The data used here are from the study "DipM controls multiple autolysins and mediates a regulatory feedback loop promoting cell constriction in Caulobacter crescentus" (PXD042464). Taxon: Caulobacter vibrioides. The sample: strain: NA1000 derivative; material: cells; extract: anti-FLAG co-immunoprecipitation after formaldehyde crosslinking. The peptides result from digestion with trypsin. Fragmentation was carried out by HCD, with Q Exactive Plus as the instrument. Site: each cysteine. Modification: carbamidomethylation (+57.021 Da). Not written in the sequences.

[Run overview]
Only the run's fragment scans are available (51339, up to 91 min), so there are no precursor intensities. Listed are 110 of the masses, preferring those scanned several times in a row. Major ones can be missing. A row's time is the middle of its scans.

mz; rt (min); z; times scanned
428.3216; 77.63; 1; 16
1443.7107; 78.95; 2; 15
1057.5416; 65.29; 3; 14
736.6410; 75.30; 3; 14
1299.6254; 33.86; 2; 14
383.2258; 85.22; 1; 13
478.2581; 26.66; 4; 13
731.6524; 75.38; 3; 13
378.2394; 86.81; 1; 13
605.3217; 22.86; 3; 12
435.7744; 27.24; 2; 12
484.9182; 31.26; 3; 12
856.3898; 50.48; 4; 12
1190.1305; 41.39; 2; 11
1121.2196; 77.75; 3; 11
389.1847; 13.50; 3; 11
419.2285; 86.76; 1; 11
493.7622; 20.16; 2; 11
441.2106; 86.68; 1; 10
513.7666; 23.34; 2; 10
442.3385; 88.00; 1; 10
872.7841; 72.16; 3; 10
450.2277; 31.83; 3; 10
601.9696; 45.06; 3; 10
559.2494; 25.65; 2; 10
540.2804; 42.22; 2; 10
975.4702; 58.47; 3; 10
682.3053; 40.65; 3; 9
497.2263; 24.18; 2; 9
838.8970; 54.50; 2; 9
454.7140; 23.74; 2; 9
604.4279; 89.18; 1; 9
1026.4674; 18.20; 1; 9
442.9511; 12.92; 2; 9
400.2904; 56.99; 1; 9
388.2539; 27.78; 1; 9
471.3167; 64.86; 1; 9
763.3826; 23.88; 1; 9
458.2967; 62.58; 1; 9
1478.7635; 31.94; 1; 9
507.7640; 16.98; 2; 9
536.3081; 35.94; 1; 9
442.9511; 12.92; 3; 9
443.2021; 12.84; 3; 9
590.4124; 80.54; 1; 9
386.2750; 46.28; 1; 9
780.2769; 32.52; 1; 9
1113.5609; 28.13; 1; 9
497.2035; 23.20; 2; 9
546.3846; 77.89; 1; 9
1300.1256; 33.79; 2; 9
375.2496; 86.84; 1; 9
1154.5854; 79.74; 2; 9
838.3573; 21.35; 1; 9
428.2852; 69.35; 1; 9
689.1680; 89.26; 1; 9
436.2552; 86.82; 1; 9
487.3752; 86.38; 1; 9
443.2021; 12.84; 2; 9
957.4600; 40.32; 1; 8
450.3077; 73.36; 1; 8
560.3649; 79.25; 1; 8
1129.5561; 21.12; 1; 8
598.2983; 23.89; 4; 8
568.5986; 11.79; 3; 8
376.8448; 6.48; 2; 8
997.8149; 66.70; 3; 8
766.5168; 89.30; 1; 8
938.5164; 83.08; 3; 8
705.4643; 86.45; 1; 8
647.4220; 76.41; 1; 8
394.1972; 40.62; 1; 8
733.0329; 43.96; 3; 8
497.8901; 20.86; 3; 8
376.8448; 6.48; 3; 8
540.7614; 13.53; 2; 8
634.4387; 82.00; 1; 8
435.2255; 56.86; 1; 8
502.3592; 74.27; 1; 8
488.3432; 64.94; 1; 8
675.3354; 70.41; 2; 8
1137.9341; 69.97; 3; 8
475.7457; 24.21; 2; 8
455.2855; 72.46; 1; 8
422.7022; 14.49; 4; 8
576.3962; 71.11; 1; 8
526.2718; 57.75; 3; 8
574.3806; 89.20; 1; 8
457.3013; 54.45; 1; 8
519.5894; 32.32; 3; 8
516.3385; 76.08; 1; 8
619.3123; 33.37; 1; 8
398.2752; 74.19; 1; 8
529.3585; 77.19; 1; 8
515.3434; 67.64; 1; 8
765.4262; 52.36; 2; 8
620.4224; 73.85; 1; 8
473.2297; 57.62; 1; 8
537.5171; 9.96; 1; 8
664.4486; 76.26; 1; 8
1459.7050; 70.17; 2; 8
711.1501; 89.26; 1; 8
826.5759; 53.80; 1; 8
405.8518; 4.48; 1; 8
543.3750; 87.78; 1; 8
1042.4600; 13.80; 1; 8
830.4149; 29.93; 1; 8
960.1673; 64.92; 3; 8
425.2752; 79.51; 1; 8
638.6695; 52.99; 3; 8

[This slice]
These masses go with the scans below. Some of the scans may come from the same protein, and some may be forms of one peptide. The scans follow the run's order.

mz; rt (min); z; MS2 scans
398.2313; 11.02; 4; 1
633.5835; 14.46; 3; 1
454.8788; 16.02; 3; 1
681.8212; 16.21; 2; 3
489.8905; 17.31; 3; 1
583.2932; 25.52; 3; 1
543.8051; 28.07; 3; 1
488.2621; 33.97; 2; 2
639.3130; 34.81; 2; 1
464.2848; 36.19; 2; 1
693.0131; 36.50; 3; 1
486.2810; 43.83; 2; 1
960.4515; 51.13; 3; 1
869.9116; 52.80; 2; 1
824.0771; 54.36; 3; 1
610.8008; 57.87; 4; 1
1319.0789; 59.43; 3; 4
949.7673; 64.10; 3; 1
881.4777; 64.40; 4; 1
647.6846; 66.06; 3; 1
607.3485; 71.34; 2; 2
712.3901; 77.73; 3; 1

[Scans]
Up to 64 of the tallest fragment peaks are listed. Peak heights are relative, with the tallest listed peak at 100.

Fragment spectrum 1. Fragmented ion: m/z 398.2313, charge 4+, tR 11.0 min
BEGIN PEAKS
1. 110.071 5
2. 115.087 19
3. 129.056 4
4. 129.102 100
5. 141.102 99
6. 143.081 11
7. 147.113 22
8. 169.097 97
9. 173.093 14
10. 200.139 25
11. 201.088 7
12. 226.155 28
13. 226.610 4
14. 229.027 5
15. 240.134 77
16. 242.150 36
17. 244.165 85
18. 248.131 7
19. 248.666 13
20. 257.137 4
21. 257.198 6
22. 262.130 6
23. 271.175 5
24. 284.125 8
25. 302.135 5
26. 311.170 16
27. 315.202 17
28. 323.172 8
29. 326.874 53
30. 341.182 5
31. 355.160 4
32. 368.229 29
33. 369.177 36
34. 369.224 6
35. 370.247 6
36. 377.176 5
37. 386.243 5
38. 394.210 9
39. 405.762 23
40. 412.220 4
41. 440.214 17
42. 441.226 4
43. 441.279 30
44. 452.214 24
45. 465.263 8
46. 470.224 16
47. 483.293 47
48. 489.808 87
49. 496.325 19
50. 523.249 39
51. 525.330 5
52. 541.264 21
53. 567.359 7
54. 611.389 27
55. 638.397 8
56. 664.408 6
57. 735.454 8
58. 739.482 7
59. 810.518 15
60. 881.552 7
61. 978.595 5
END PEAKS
Top hit: APAAETAPAAKKPAAPK
Chance of being right: 99%
Close rivals: none in contention
Fragment matches: 115.087 is int. AA-28 | 129.102 is y1-18 | 141.102 is a2 | 143.081 is int. AA | 147.113 is y1 | 169.097 is b2 | 173.093 is int. TA | 200.139 is int. AK | 201.088 is int. AE | 226.155 is y2-18 | 240.134 is b3 | 242.150 is y5(2+) | 244.165 is y2 | 257.198 is int. KK | 271.175 is int. AAK | 284.125 is int. AET-18 | 302.135 is int. AET | 311.170 is b4 | 315.202 is y3 | 326.874 is y10(3+) | 341.182 is int. TAPA | 368.229 is y4-18 | 369.177 is int. PAAE | 370.247 is y7(2+) | 386.243 is y4 | 405.762 is y8(2+) | 412.220 is a5 | 440.214 is b5 | 441.279 is y9(2+) | 470.224 is int. PAAET | 483.293 is y5 | 489.808 is y10(2+) | 496.325 is int. PAAKK | 523.249 is b6-18 | 525.330 is y11(2+) | 541.264 is b6 | 611.389 is y6 | 739.482 is y7 | 810.518 is y8 | 881.552 is y9

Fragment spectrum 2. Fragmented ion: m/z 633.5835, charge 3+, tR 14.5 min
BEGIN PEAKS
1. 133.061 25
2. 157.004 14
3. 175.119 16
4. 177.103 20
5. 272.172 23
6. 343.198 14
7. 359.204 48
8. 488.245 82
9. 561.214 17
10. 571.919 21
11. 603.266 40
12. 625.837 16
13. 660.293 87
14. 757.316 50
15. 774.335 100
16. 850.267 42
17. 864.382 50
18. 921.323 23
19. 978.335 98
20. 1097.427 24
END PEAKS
Top hit: DCERCEAGFNGDESPR
Chance of being right: 99%
Close rivals: none in contention
Fragment matches: 175.119 is y1 | 272.172 is y2 | 359.204 is y3 | 488.245 is y4 | 561.214 is b4 | 603.266 is y5 | 660.293 is y6 | 757.316 is y7-17 | 774.335 is y7 | 850.267 is b6 | 921.323 is b7 | 978.335 is b8

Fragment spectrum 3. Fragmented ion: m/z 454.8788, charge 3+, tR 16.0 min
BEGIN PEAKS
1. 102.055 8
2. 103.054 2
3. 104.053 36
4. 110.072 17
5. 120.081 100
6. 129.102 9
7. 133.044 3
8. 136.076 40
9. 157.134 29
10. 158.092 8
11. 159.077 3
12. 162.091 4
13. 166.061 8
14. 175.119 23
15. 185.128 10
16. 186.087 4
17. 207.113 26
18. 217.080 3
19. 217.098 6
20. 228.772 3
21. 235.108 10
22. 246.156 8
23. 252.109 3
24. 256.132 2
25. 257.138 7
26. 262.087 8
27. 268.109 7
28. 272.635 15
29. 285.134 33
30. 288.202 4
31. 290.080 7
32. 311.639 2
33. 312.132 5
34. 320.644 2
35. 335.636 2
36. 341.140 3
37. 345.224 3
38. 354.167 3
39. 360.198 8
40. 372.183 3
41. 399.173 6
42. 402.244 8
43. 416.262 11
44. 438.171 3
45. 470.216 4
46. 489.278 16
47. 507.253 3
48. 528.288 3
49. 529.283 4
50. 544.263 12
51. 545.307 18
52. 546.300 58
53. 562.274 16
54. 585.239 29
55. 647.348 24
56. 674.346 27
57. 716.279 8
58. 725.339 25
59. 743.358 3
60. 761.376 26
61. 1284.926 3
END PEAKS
Top hit: FHNADMTGSNLR
Chance of being right: 99%
Close rivals: none in contention
Fragment matches: 104.053 is M immonium | 110.072 is H immonium | 120.081 is F immonium | 158.092 is y1-17 | 159.077 is int. TG | 175.119 is y1 | 186.087 is int. NA | 252.109 is int. HN | 257.138 is a2 | 285.134 is b2 | 288.202 is y2 | 399.173 is b3 | 402.244 is y3 | 438.171 is int. HNAD | 470.216 is b4 | 489.278 is y4 | 528.288 is y5-18 | 546.300 is y5 | 585.239 is b5 | 647.348 is y6 | 716.279 is b6
Probable co-eluting peptide: FSEEAVAR/2 at m/z 454.73, with 235.108 is b2 | 246.156 is y2 | 345.224 is y3 | 416.262 is y4 | 545.307 is y5 | 674.346 is y6 | 761.376 is y7

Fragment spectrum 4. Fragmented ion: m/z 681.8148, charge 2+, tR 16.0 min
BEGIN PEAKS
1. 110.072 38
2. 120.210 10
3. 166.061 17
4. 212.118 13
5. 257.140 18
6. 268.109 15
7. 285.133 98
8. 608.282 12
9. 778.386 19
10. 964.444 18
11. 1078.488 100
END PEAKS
Top hit: FHNADMTGSNLR
Chance of being right: 90%
Close rivals: none in contention
Fragment matches: 110.072 is H immonium | 257.140 is a2 | 285.133 is b2 | 608.282 is y11(2+) | 778.386 is y7 | 964.444 is y9 | 1078.488 is y10

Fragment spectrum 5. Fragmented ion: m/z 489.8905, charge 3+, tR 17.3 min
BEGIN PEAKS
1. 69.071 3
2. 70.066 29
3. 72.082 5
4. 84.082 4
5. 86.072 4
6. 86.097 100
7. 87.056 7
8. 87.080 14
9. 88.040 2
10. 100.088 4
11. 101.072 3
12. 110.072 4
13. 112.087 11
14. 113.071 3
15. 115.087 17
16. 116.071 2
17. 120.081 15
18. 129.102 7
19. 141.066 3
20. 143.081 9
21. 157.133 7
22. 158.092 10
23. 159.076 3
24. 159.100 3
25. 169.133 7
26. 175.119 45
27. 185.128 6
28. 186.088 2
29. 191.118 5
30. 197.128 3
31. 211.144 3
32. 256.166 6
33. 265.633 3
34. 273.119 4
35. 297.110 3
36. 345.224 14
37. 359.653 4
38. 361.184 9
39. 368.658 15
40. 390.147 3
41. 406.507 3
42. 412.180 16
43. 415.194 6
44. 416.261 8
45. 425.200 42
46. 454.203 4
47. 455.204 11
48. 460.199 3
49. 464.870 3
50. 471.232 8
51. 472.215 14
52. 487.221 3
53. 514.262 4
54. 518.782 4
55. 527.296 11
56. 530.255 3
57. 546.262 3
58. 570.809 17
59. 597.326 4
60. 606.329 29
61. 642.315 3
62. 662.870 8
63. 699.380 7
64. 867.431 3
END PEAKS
Top hit: no peptide assigned

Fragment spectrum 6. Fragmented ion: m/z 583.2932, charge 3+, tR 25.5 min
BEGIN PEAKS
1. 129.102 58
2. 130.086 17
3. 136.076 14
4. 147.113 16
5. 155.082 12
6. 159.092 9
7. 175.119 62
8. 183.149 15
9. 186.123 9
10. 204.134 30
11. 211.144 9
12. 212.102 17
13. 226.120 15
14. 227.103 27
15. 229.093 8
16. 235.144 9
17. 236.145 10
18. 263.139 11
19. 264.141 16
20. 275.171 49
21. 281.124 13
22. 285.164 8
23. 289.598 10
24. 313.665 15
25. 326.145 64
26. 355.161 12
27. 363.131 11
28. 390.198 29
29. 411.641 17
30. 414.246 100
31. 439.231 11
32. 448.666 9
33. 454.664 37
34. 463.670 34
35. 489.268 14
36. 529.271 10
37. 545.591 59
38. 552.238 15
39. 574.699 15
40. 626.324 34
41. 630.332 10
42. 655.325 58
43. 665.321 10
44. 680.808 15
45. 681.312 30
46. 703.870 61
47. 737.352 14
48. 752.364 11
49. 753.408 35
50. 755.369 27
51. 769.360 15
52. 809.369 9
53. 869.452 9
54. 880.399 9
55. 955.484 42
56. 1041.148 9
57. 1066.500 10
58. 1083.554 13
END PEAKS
Top hit: LPGGNPEQSIEHVDAGK
Chance of being right: 99%
Close rivals: none in contention
Fragment matches: 129.102 is y1-18 | 130.086 is y1-17 | 147.113 is y1 | 183.149 is a2 | 186.123 is y2-18 | 204.134 is y2 | 211.144 is b2 | 212.102 is int. PGG | 229.093 is int. GGN | 275.171 is y3 | 313.665 is y6(2+) | 326.145 is int. PGGN | 355.161 is int. PEQ | 390.198 is y4 | 439.231 is b5 | 489.268 is y5 | 552.238 is int. PGGNPE | 626.324 is y6 | 655.325 is y12(2+) | 665.321 is b7 | 737.352 is b14(2+) | 755.369 is y7 | 769.360 is y15(2+) | 809.369 is y16-17(2+) | 955.484 is y9 | 1066.500 is y10-17 | 1083.554 is y10

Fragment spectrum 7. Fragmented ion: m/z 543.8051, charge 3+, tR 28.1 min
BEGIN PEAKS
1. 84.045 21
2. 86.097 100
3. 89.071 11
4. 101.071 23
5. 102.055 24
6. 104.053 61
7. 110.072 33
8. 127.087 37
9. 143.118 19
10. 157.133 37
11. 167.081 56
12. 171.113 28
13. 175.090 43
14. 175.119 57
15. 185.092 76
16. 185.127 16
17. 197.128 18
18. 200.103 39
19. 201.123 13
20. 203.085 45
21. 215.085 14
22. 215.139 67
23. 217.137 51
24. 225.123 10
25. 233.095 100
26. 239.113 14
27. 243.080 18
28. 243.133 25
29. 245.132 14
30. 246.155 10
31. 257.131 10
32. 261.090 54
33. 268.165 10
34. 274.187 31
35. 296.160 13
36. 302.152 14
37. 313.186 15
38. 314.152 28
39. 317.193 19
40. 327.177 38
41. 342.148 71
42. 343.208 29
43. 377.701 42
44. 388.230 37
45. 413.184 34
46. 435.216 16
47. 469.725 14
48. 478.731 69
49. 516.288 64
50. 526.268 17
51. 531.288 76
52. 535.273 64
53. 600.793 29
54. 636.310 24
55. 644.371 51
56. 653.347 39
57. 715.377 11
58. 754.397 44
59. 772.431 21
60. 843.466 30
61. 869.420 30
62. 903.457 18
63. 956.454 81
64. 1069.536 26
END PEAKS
Top hit: not identified
Some peaks fit a peptide that may have been co-isolated: EMVAMLSDTHQAAAR/3 at m/z 544.26, with 175.119 is y1 | 246.155 is y2 | 261.090 is b2 | 317.193 is y3 | 388.230 is y4 | 516.288 is y5 | 653.347 is y6 | 754.397 is y7 | 869.420 is y8 | 956.454 is y9 | 1069.536 is y10

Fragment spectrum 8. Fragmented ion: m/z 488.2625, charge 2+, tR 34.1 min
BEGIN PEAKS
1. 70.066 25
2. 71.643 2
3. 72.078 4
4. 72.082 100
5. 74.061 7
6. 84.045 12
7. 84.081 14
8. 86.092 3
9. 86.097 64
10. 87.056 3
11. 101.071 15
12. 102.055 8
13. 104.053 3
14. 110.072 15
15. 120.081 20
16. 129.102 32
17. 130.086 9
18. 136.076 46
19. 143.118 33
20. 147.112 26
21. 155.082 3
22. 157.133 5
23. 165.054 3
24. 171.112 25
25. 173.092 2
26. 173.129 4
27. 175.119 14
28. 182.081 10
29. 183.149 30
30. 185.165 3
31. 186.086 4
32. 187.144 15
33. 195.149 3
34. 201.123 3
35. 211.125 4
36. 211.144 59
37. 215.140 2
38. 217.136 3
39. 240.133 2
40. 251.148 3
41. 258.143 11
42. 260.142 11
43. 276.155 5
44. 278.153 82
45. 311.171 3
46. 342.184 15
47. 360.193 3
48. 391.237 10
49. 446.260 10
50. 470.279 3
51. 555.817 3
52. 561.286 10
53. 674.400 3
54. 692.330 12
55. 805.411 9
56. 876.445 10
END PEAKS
Top hit: VALMDGLEK
Chance of being right: 99%
Close rivals: none in contention
Fragment matches: 72.082 is V immonium | 84.045 is E-18 immonium | 84.081 is K-17 immonium | 86.097 is L/I immonium | 102.055 is E immonium | 104.053 is M immonium | 129.102 is y1-18 | 130.086 is y1-17 | 143.118 is a2 | 147.112 is y1 | 171.112 is b2 | 258.143 is y2-18 | 276.155 is y2 | 446.260 is y4 | 561.286 is y5 | 692.330 is y6 | 805.411 is y7 | 876.445 is y8

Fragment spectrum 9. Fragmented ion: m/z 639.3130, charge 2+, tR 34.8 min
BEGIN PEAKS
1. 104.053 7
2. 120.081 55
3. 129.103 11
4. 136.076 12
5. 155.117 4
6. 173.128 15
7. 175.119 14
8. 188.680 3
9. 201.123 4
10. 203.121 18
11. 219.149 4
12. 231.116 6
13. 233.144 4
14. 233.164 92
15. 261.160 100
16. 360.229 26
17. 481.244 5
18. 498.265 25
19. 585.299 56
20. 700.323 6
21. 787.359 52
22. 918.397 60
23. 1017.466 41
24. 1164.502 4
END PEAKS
Top hit: LFVMSDSPPER
Chance of being right: 99%
Close rivals: none in contention
Fragment matches: 104.053 is M immonium | 120.081 is F immonium | 175.119 is y1 | 203.121 is int. VM-28 | 231.116 is int. VM | 233.164 is a2 | 261.160 is b2 | 360.229 is b3 | 481.244 is y4-17 | 498.265 is y4 | 585.299 is y5 | 700.323 is y6 | 787.359 is y7 | 918.397 is y8 | 1017.466 is y9

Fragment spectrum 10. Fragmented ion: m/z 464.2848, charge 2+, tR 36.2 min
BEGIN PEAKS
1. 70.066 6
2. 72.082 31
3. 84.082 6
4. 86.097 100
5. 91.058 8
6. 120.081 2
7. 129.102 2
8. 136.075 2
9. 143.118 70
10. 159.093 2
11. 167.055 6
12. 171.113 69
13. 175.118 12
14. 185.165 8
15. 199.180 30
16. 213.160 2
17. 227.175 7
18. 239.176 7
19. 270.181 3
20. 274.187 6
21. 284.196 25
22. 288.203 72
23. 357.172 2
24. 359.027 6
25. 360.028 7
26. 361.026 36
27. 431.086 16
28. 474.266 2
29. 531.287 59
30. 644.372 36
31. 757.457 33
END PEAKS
Top hit: AVLIGADLR
Chance of being right: 99%
Close rivals: none in contention
Fragment matches: 72.082 is V immonium | 86.097 is L/I immonium | 143.118 is a2 | 171.113 is b2 | 175.118 is y1 | 185.165 is int. VL-28 | 199.180 is int. LI-28 | 213.160 is int. VL | 227.175 is int. LI | 284.196 is b3 | 288.203 is y2 | 474.266 is y4 | 531.287 is y5 | 644.372 is y6 | 757.457 is y7

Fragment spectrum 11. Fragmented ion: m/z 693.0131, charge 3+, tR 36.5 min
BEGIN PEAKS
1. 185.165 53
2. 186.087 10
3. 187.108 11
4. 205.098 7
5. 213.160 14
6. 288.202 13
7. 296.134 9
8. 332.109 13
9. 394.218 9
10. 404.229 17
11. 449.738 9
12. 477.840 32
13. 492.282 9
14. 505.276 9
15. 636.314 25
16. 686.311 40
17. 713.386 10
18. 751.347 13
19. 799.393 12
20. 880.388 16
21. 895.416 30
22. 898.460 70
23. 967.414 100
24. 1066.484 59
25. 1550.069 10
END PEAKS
Top hit: LVKGEGEGQIVSEDMTWAK
Chance of being right: 99%
Close rivals: none in contention
Fragment matches: 185.165 is a2 | 186.087 is int. GQ | 187.108 is int. VS | 213.160 is b2 | 332.109 is int. SED | 404.229 is y3 | 449.738 is b9(2+) | 505.276 is y4 | 636.314 is y5 | 713.386 is b7 | 751.347 is y6 | 880.388 is y7 | 898.460 is b9 | 967.414 is y8 | 1066.484 is y9

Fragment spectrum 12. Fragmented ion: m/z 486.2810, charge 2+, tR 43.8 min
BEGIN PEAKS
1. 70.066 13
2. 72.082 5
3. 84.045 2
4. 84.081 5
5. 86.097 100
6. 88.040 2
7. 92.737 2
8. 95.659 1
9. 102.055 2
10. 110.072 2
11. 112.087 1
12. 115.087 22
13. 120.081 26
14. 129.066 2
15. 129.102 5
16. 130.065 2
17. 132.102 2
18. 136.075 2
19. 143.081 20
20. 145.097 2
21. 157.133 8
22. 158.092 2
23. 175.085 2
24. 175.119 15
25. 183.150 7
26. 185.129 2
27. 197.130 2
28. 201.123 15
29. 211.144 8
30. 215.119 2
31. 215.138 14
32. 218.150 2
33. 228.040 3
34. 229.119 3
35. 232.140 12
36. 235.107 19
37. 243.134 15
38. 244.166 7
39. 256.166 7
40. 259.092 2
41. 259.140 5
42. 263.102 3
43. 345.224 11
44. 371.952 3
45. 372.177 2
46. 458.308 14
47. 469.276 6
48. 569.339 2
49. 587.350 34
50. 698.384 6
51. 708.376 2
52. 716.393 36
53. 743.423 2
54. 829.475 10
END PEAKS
Top hit: AALEELLGR
Chance of being right: 99%
Close rivals: none in contention
Fragment matches: 84.045 is E-18 immonium | 86.097 is L/I immonium | 102.055 is E immonium | 112.087 is R-17 immonium | 115.087 is a2 | 143.081 is b2 | 157.133 is int. AL-28 | 158.092 is y1-17 | 175.119 is y1 | 185.129 is int. AL | 215.138 is int. LE-28 | 232.140 is y2 | 243.134 is int. LE | 256.166 is b3 | 259.092 is int. EE | 345.224 is y3 | 372.177 is int. LEE | 458.308 is y4 | 569.339 is y5-18 | 587.350 is y5 | 698.384 is y6-18 | 716.393 is y6 | 829.475 is y7

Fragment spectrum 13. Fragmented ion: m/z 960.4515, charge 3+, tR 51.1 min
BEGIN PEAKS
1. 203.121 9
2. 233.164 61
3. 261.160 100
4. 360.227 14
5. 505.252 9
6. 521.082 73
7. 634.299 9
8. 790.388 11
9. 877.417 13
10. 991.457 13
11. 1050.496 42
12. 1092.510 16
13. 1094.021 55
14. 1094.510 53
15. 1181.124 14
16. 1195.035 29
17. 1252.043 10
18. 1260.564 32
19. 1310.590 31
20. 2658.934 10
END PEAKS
Top hit: LFVMSDSPPERDVQWTNSGVEGSWR
Chance of being right: 90%
Close rivals: none in contention
Fragment matches: 233.164 is a2 | 261.160 is b2 | 360.227 is b3 | 505.252 is y4 | 634.299 is y5 | 790.388 is y7 | 877.417 is b8 | 991.457 is y9 | 1050.496 is y18(2+) | 1092.510 is y10 | 1094.021 is y19(2+) | 1195.035 is y21(2+) | 1252.043 is y22-17(2+) | 1260.564 is y22(2+)

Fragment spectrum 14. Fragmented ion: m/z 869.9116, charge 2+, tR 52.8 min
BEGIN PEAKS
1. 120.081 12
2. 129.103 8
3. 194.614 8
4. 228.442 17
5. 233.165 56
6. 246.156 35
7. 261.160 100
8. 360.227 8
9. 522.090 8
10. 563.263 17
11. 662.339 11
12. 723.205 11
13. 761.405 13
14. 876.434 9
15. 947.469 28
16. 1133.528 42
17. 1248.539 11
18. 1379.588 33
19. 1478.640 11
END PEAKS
Top hit: IFVMDGEADVVAMDAR
Chance of being right: 99%
Close rivals: none in contention
Fragment matches: 120.081 is F immonium | 233.165 is a2 | 246.156 is y2 | 261.160 is b2 | 360.227 is b3 | 563.263 is y5 | 662.339 is y6 | 761.405 is y7 | 876.434 is y8 | 947.469 is y9 | 1133.528 is y11 | 1248.539 is y12 | 1379.588 is y13 | 1478.640 is y14

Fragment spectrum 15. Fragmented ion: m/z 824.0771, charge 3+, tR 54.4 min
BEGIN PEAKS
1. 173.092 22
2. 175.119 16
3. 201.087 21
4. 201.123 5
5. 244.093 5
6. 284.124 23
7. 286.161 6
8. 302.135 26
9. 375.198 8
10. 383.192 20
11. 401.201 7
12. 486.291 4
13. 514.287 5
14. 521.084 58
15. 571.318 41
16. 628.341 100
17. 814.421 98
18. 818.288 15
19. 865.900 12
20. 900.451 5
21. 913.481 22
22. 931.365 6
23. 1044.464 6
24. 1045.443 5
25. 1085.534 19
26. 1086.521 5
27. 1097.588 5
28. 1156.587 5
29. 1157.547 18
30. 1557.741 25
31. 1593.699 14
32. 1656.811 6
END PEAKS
Top hit: AETVLLIHGYGCAGDVWGPVAER
Chance of being right: 99%
Close rivals: none in contention
Fragment matches: 173.092 is a2 | 175.119 is y1 | 201.087 is b2 | 201.123 is int. TV | 244.093 is int. AGD | 284.124 is b3-18 | 286.161 is y5(2+) | 302.135 is b3 | 375.198 is y3 | 383.192 is b4-18 | 401.201 is b4 | 486.291 is a5 | 514.287 is b5 | 571.318 is y5 | 628.341 is y6 | 814.421 is y7 | 865.900 is y16(2+) | 913.481 is y8 | 1085.534 is y10 | 1097.588 is b10 | 1156.587 is y11 | 1557.741 is b15 | 1593.699 is y15 | 1656.811 is b16

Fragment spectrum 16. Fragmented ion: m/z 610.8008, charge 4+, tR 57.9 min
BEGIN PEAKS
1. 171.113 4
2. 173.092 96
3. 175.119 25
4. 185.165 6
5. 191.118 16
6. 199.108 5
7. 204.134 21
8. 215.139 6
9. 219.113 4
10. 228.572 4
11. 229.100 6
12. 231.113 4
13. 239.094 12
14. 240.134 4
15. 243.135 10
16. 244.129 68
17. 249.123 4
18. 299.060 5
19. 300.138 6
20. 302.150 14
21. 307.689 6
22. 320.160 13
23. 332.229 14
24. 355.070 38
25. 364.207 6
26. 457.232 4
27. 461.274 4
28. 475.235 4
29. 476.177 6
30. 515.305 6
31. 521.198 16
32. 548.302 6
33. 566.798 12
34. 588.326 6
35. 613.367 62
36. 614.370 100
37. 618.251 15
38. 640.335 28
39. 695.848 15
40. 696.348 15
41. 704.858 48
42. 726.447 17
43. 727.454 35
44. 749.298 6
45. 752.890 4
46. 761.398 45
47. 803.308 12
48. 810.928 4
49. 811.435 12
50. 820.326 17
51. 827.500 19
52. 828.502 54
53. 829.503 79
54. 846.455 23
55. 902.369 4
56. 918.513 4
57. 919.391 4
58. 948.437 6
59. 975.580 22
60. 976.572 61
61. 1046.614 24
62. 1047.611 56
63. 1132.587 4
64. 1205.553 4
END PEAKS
Top hit: YGDNAPMAVIEFVDRDVSEKGK
Chance of being right: 99%
Close rivals: none in contention
Fragment matches: 204.134 is y2 | 300.138 is int. APM | 332.229 is y3 | 461.274 is y4 | 521.198 is b5 | 548.302 is y5 | 566.798 is y10(2+) | 618.251 is b6 | 640.335 is y11(2+) | 695.848 is y12-18(2+) | 696.348 is y12-17(2+) | 704.858 is y12(2+) | 749.298 is b7 | 752.890 is y13-17(2+) | 761.398 is y13(2+) | 803.308 is b8-17 | 810.928 is y14(2+) | 820.326 is b8 | 846.455 is y15(2+) | 902.369 is b9-17 | 918.513 is y8 | 919.391 is b9 | 1132.587 is y10
Probable co-eluting peptide: TAAFTLPLIDR/2 at m/z 609.35, with 173.092 is b2 | 175.119 is y1 | 244.129 is b3 | 613.367 is y5 | 726.447 is y6 | 827.500 is y7

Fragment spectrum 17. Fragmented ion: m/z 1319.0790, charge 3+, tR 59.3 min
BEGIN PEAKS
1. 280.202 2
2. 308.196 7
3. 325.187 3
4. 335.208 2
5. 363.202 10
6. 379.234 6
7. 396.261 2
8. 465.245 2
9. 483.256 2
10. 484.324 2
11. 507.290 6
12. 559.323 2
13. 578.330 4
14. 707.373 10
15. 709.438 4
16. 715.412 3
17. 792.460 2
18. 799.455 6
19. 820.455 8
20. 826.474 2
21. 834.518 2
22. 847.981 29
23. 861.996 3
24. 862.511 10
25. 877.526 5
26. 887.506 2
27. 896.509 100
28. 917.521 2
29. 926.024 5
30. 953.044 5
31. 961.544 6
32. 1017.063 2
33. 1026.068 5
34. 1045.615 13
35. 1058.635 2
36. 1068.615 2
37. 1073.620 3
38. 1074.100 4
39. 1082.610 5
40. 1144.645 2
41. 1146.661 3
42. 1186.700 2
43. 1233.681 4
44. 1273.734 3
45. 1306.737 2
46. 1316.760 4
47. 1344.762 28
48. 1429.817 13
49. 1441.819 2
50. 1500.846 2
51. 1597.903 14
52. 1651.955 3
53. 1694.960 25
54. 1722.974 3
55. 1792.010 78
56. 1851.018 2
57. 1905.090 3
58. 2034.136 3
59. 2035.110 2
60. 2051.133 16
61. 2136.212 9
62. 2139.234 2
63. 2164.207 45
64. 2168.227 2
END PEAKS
Top hit: unidentified

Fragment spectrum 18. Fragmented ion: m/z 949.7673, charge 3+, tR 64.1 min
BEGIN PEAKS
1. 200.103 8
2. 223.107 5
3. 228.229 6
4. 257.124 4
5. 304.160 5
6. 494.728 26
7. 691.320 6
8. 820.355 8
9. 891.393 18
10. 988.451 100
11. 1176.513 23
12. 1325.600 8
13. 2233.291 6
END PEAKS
Top hit: AQGFNVLHPMGWDAFGMPAENAAMER
Chance of being right: 90%
Close rivals: none in contention
Fragment matches: 200.103 is b2 | 257.124 is b3 | 304.160 is y2 | 494.728 is y9(2+) | 691.320 is y6 | 820.355 is y7 | 891.393 is y8 | 988.451 is y9 | 1176.513 is y11

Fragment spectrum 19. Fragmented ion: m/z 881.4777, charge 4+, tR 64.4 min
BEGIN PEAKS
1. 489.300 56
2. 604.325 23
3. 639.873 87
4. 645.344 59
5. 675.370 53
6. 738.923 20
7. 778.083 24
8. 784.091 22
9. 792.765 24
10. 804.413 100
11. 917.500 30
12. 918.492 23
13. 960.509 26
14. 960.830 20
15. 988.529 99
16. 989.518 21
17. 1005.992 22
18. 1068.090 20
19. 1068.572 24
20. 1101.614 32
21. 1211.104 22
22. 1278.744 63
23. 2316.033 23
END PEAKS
Top hit: unassigned

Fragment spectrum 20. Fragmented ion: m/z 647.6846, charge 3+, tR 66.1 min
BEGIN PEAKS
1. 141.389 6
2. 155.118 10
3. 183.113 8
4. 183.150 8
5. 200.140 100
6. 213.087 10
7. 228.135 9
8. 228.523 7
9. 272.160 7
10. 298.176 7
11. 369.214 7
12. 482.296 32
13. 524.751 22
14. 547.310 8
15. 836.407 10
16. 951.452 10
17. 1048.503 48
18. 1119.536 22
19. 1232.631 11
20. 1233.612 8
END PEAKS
Top hit: NIPLSALIAPDGTMLSAEK
Chance of being right: 90%
Close rivals: none in contention
Fragment matches: 200.140 is a2 | 213.087 is int. PD | 228.135 is b2 | 272.160 is int. LSA | 298.176 is int. PLS | 369.214 is int. PLSA | 482.296 is int. PLSAL | 524.751 is y10(2+) | 547.310 is y5 | 836.407 is y8 | 951.452 is y9 | 1048.503 is y10 | 1119.536 is y11 | 1232.631 is y12

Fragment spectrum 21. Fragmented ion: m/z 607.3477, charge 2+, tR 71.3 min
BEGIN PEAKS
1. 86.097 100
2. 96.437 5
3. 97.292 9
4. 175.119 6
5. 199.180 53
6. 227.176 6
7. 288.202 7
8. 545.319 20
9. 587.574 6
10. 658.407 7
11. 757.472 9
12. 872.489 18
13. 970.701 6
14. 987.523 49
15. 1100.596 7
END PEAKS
Top hit: ILDDVIAWLR
Chance of being right: 90%
Close rivals: none in contention
Fragment matches: 86.097 is L/I immonium | 175.119 is y1 | 199.180 is a2 | 227.176 is b2 | 288.202 is y2 | 545.319 is y4 | 658.407 is y5 | 757.472 is y6 | 872.489 is y7 | 987.523 is y8 | 1100.596 is y9

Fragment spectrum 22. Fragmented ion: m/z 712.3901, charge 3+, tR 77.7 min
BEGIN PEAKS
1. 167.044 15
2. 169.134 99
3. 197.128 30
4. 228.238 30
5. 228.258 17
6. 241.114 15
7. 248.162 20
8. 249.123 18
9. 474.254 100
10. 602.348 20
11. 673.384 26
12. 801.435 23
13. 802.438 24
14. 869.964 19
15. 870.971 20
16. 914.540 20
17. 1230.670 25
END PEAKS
Top hit: LSPVFTFLNMALQAKPETK
Chance of being right: 90%
Close rivals: none in contention
Fragment matches: 169.134 is int. PV-28 | 197.128 is int. PV | 248.162 is y2 | 249.123 is int. FT | 474.254 is y4 | 602.348 is y5 | 673.384 is y6 | 801.435 is y7 | 802.438 is y7+i | 869.964 is y15(2+) | 870.971 is b16-18(2+) | 914.540 is y8 | 1230.670 is y11

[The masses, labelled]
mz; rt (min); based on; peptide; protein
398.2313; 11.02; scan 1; APAAETAPAAKKPAAPK; fzeB
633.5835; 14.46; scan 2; DCERCEAGFNGDESPR; pbpY
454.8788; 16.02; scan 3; FHNADMTGSNLR; Pentapeptide repeats containing protein (A0A0H3CAS8)
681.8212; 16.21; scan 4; FHNADMTGSNLR; Pentapeptide repeats containing protein (A0A0H3CAS8)
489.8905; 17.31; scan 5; unlabelled; -
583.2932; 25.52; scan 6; LPGGNPEQSIEHVDAGK; bamB
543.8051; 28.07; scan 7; unlabelled; -
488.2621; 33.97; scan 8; VALMDGLEK; pbpY
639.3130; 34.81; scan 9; LFVMSDSPPER; leuS
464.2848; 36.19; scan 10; AVLIGADLR; Pentapeptide repeats containing protein (A0A0H3CAS8)
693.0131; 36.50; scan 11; LVKGEGEGQIVSEDMTWAK; pbpY
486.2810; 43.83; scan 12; AALEELLGR; Dihydroorotate dehydrogenase (quinone) (A0A0H3C744)
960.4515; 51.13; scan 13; LFVMSDSPPERDVQWTNSGVEGSWR; leuS
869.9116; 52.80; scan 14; IFVMDGEADVVAMDAR; bamB
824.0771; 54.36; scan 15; AETVLLIHGYGCAGDVWGPVAER; fzeB
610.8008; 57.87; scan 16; YGDNAPMAVIEFVDRDVSEKGK; rplQ
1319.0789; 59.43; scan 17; unlabelled; -
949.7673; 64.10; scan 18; AQGFNVLHPMGWDAFGMPAENAAMER; leuS
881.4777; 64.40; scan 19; unlabelled; -
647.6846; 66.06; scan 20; NIPLSALIAPDGTMLSAEK; 3-mercaptopyruvate sulfurtransferase (A0A0H3C879)
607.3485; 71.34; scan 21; ILDDVIAWLR; fzeB
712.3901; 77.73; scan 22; LSPVFTFLNMALQAKPETK; fzeB

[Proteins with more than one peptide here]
- Scans 1, 15, 21 and 22: 4 peptides of Esterase lipase family protein FzeB (fzeB, A0A0H3CDE1). These scans cover residues 2-24, 119-137, 246-255 and 379-395 of its 438 residues.
- Scans 2, 8 and 11: 3 peptides of Penicillin-binding protein 1A (pbpY, A0A0H3C958). These scans cover residues 311-319, 370-388 and 600-615 of its 789 residues.
- Scans 3, 4 and 10: 2 peptides of Pentapeptide repeats containing protein (CCNA_01968, A0A0H3CAS8). These scans cover residues 64-72 and 191-202 of its 289 residues.
- Scans 6 and 14: 2 peptides of Beta-barrel assembly machine (BAM) protein BamB (bamB, A0A0H3C8T6). These scans cover residues 84-100 and 131-146 of its 476 residues.
- Scans 9, 13 and 18: 3 peptides of Leucine--tRNA ligase (leuS, B8GW27). These scans cover residues 68-93 and 648-672 of its 861 residues.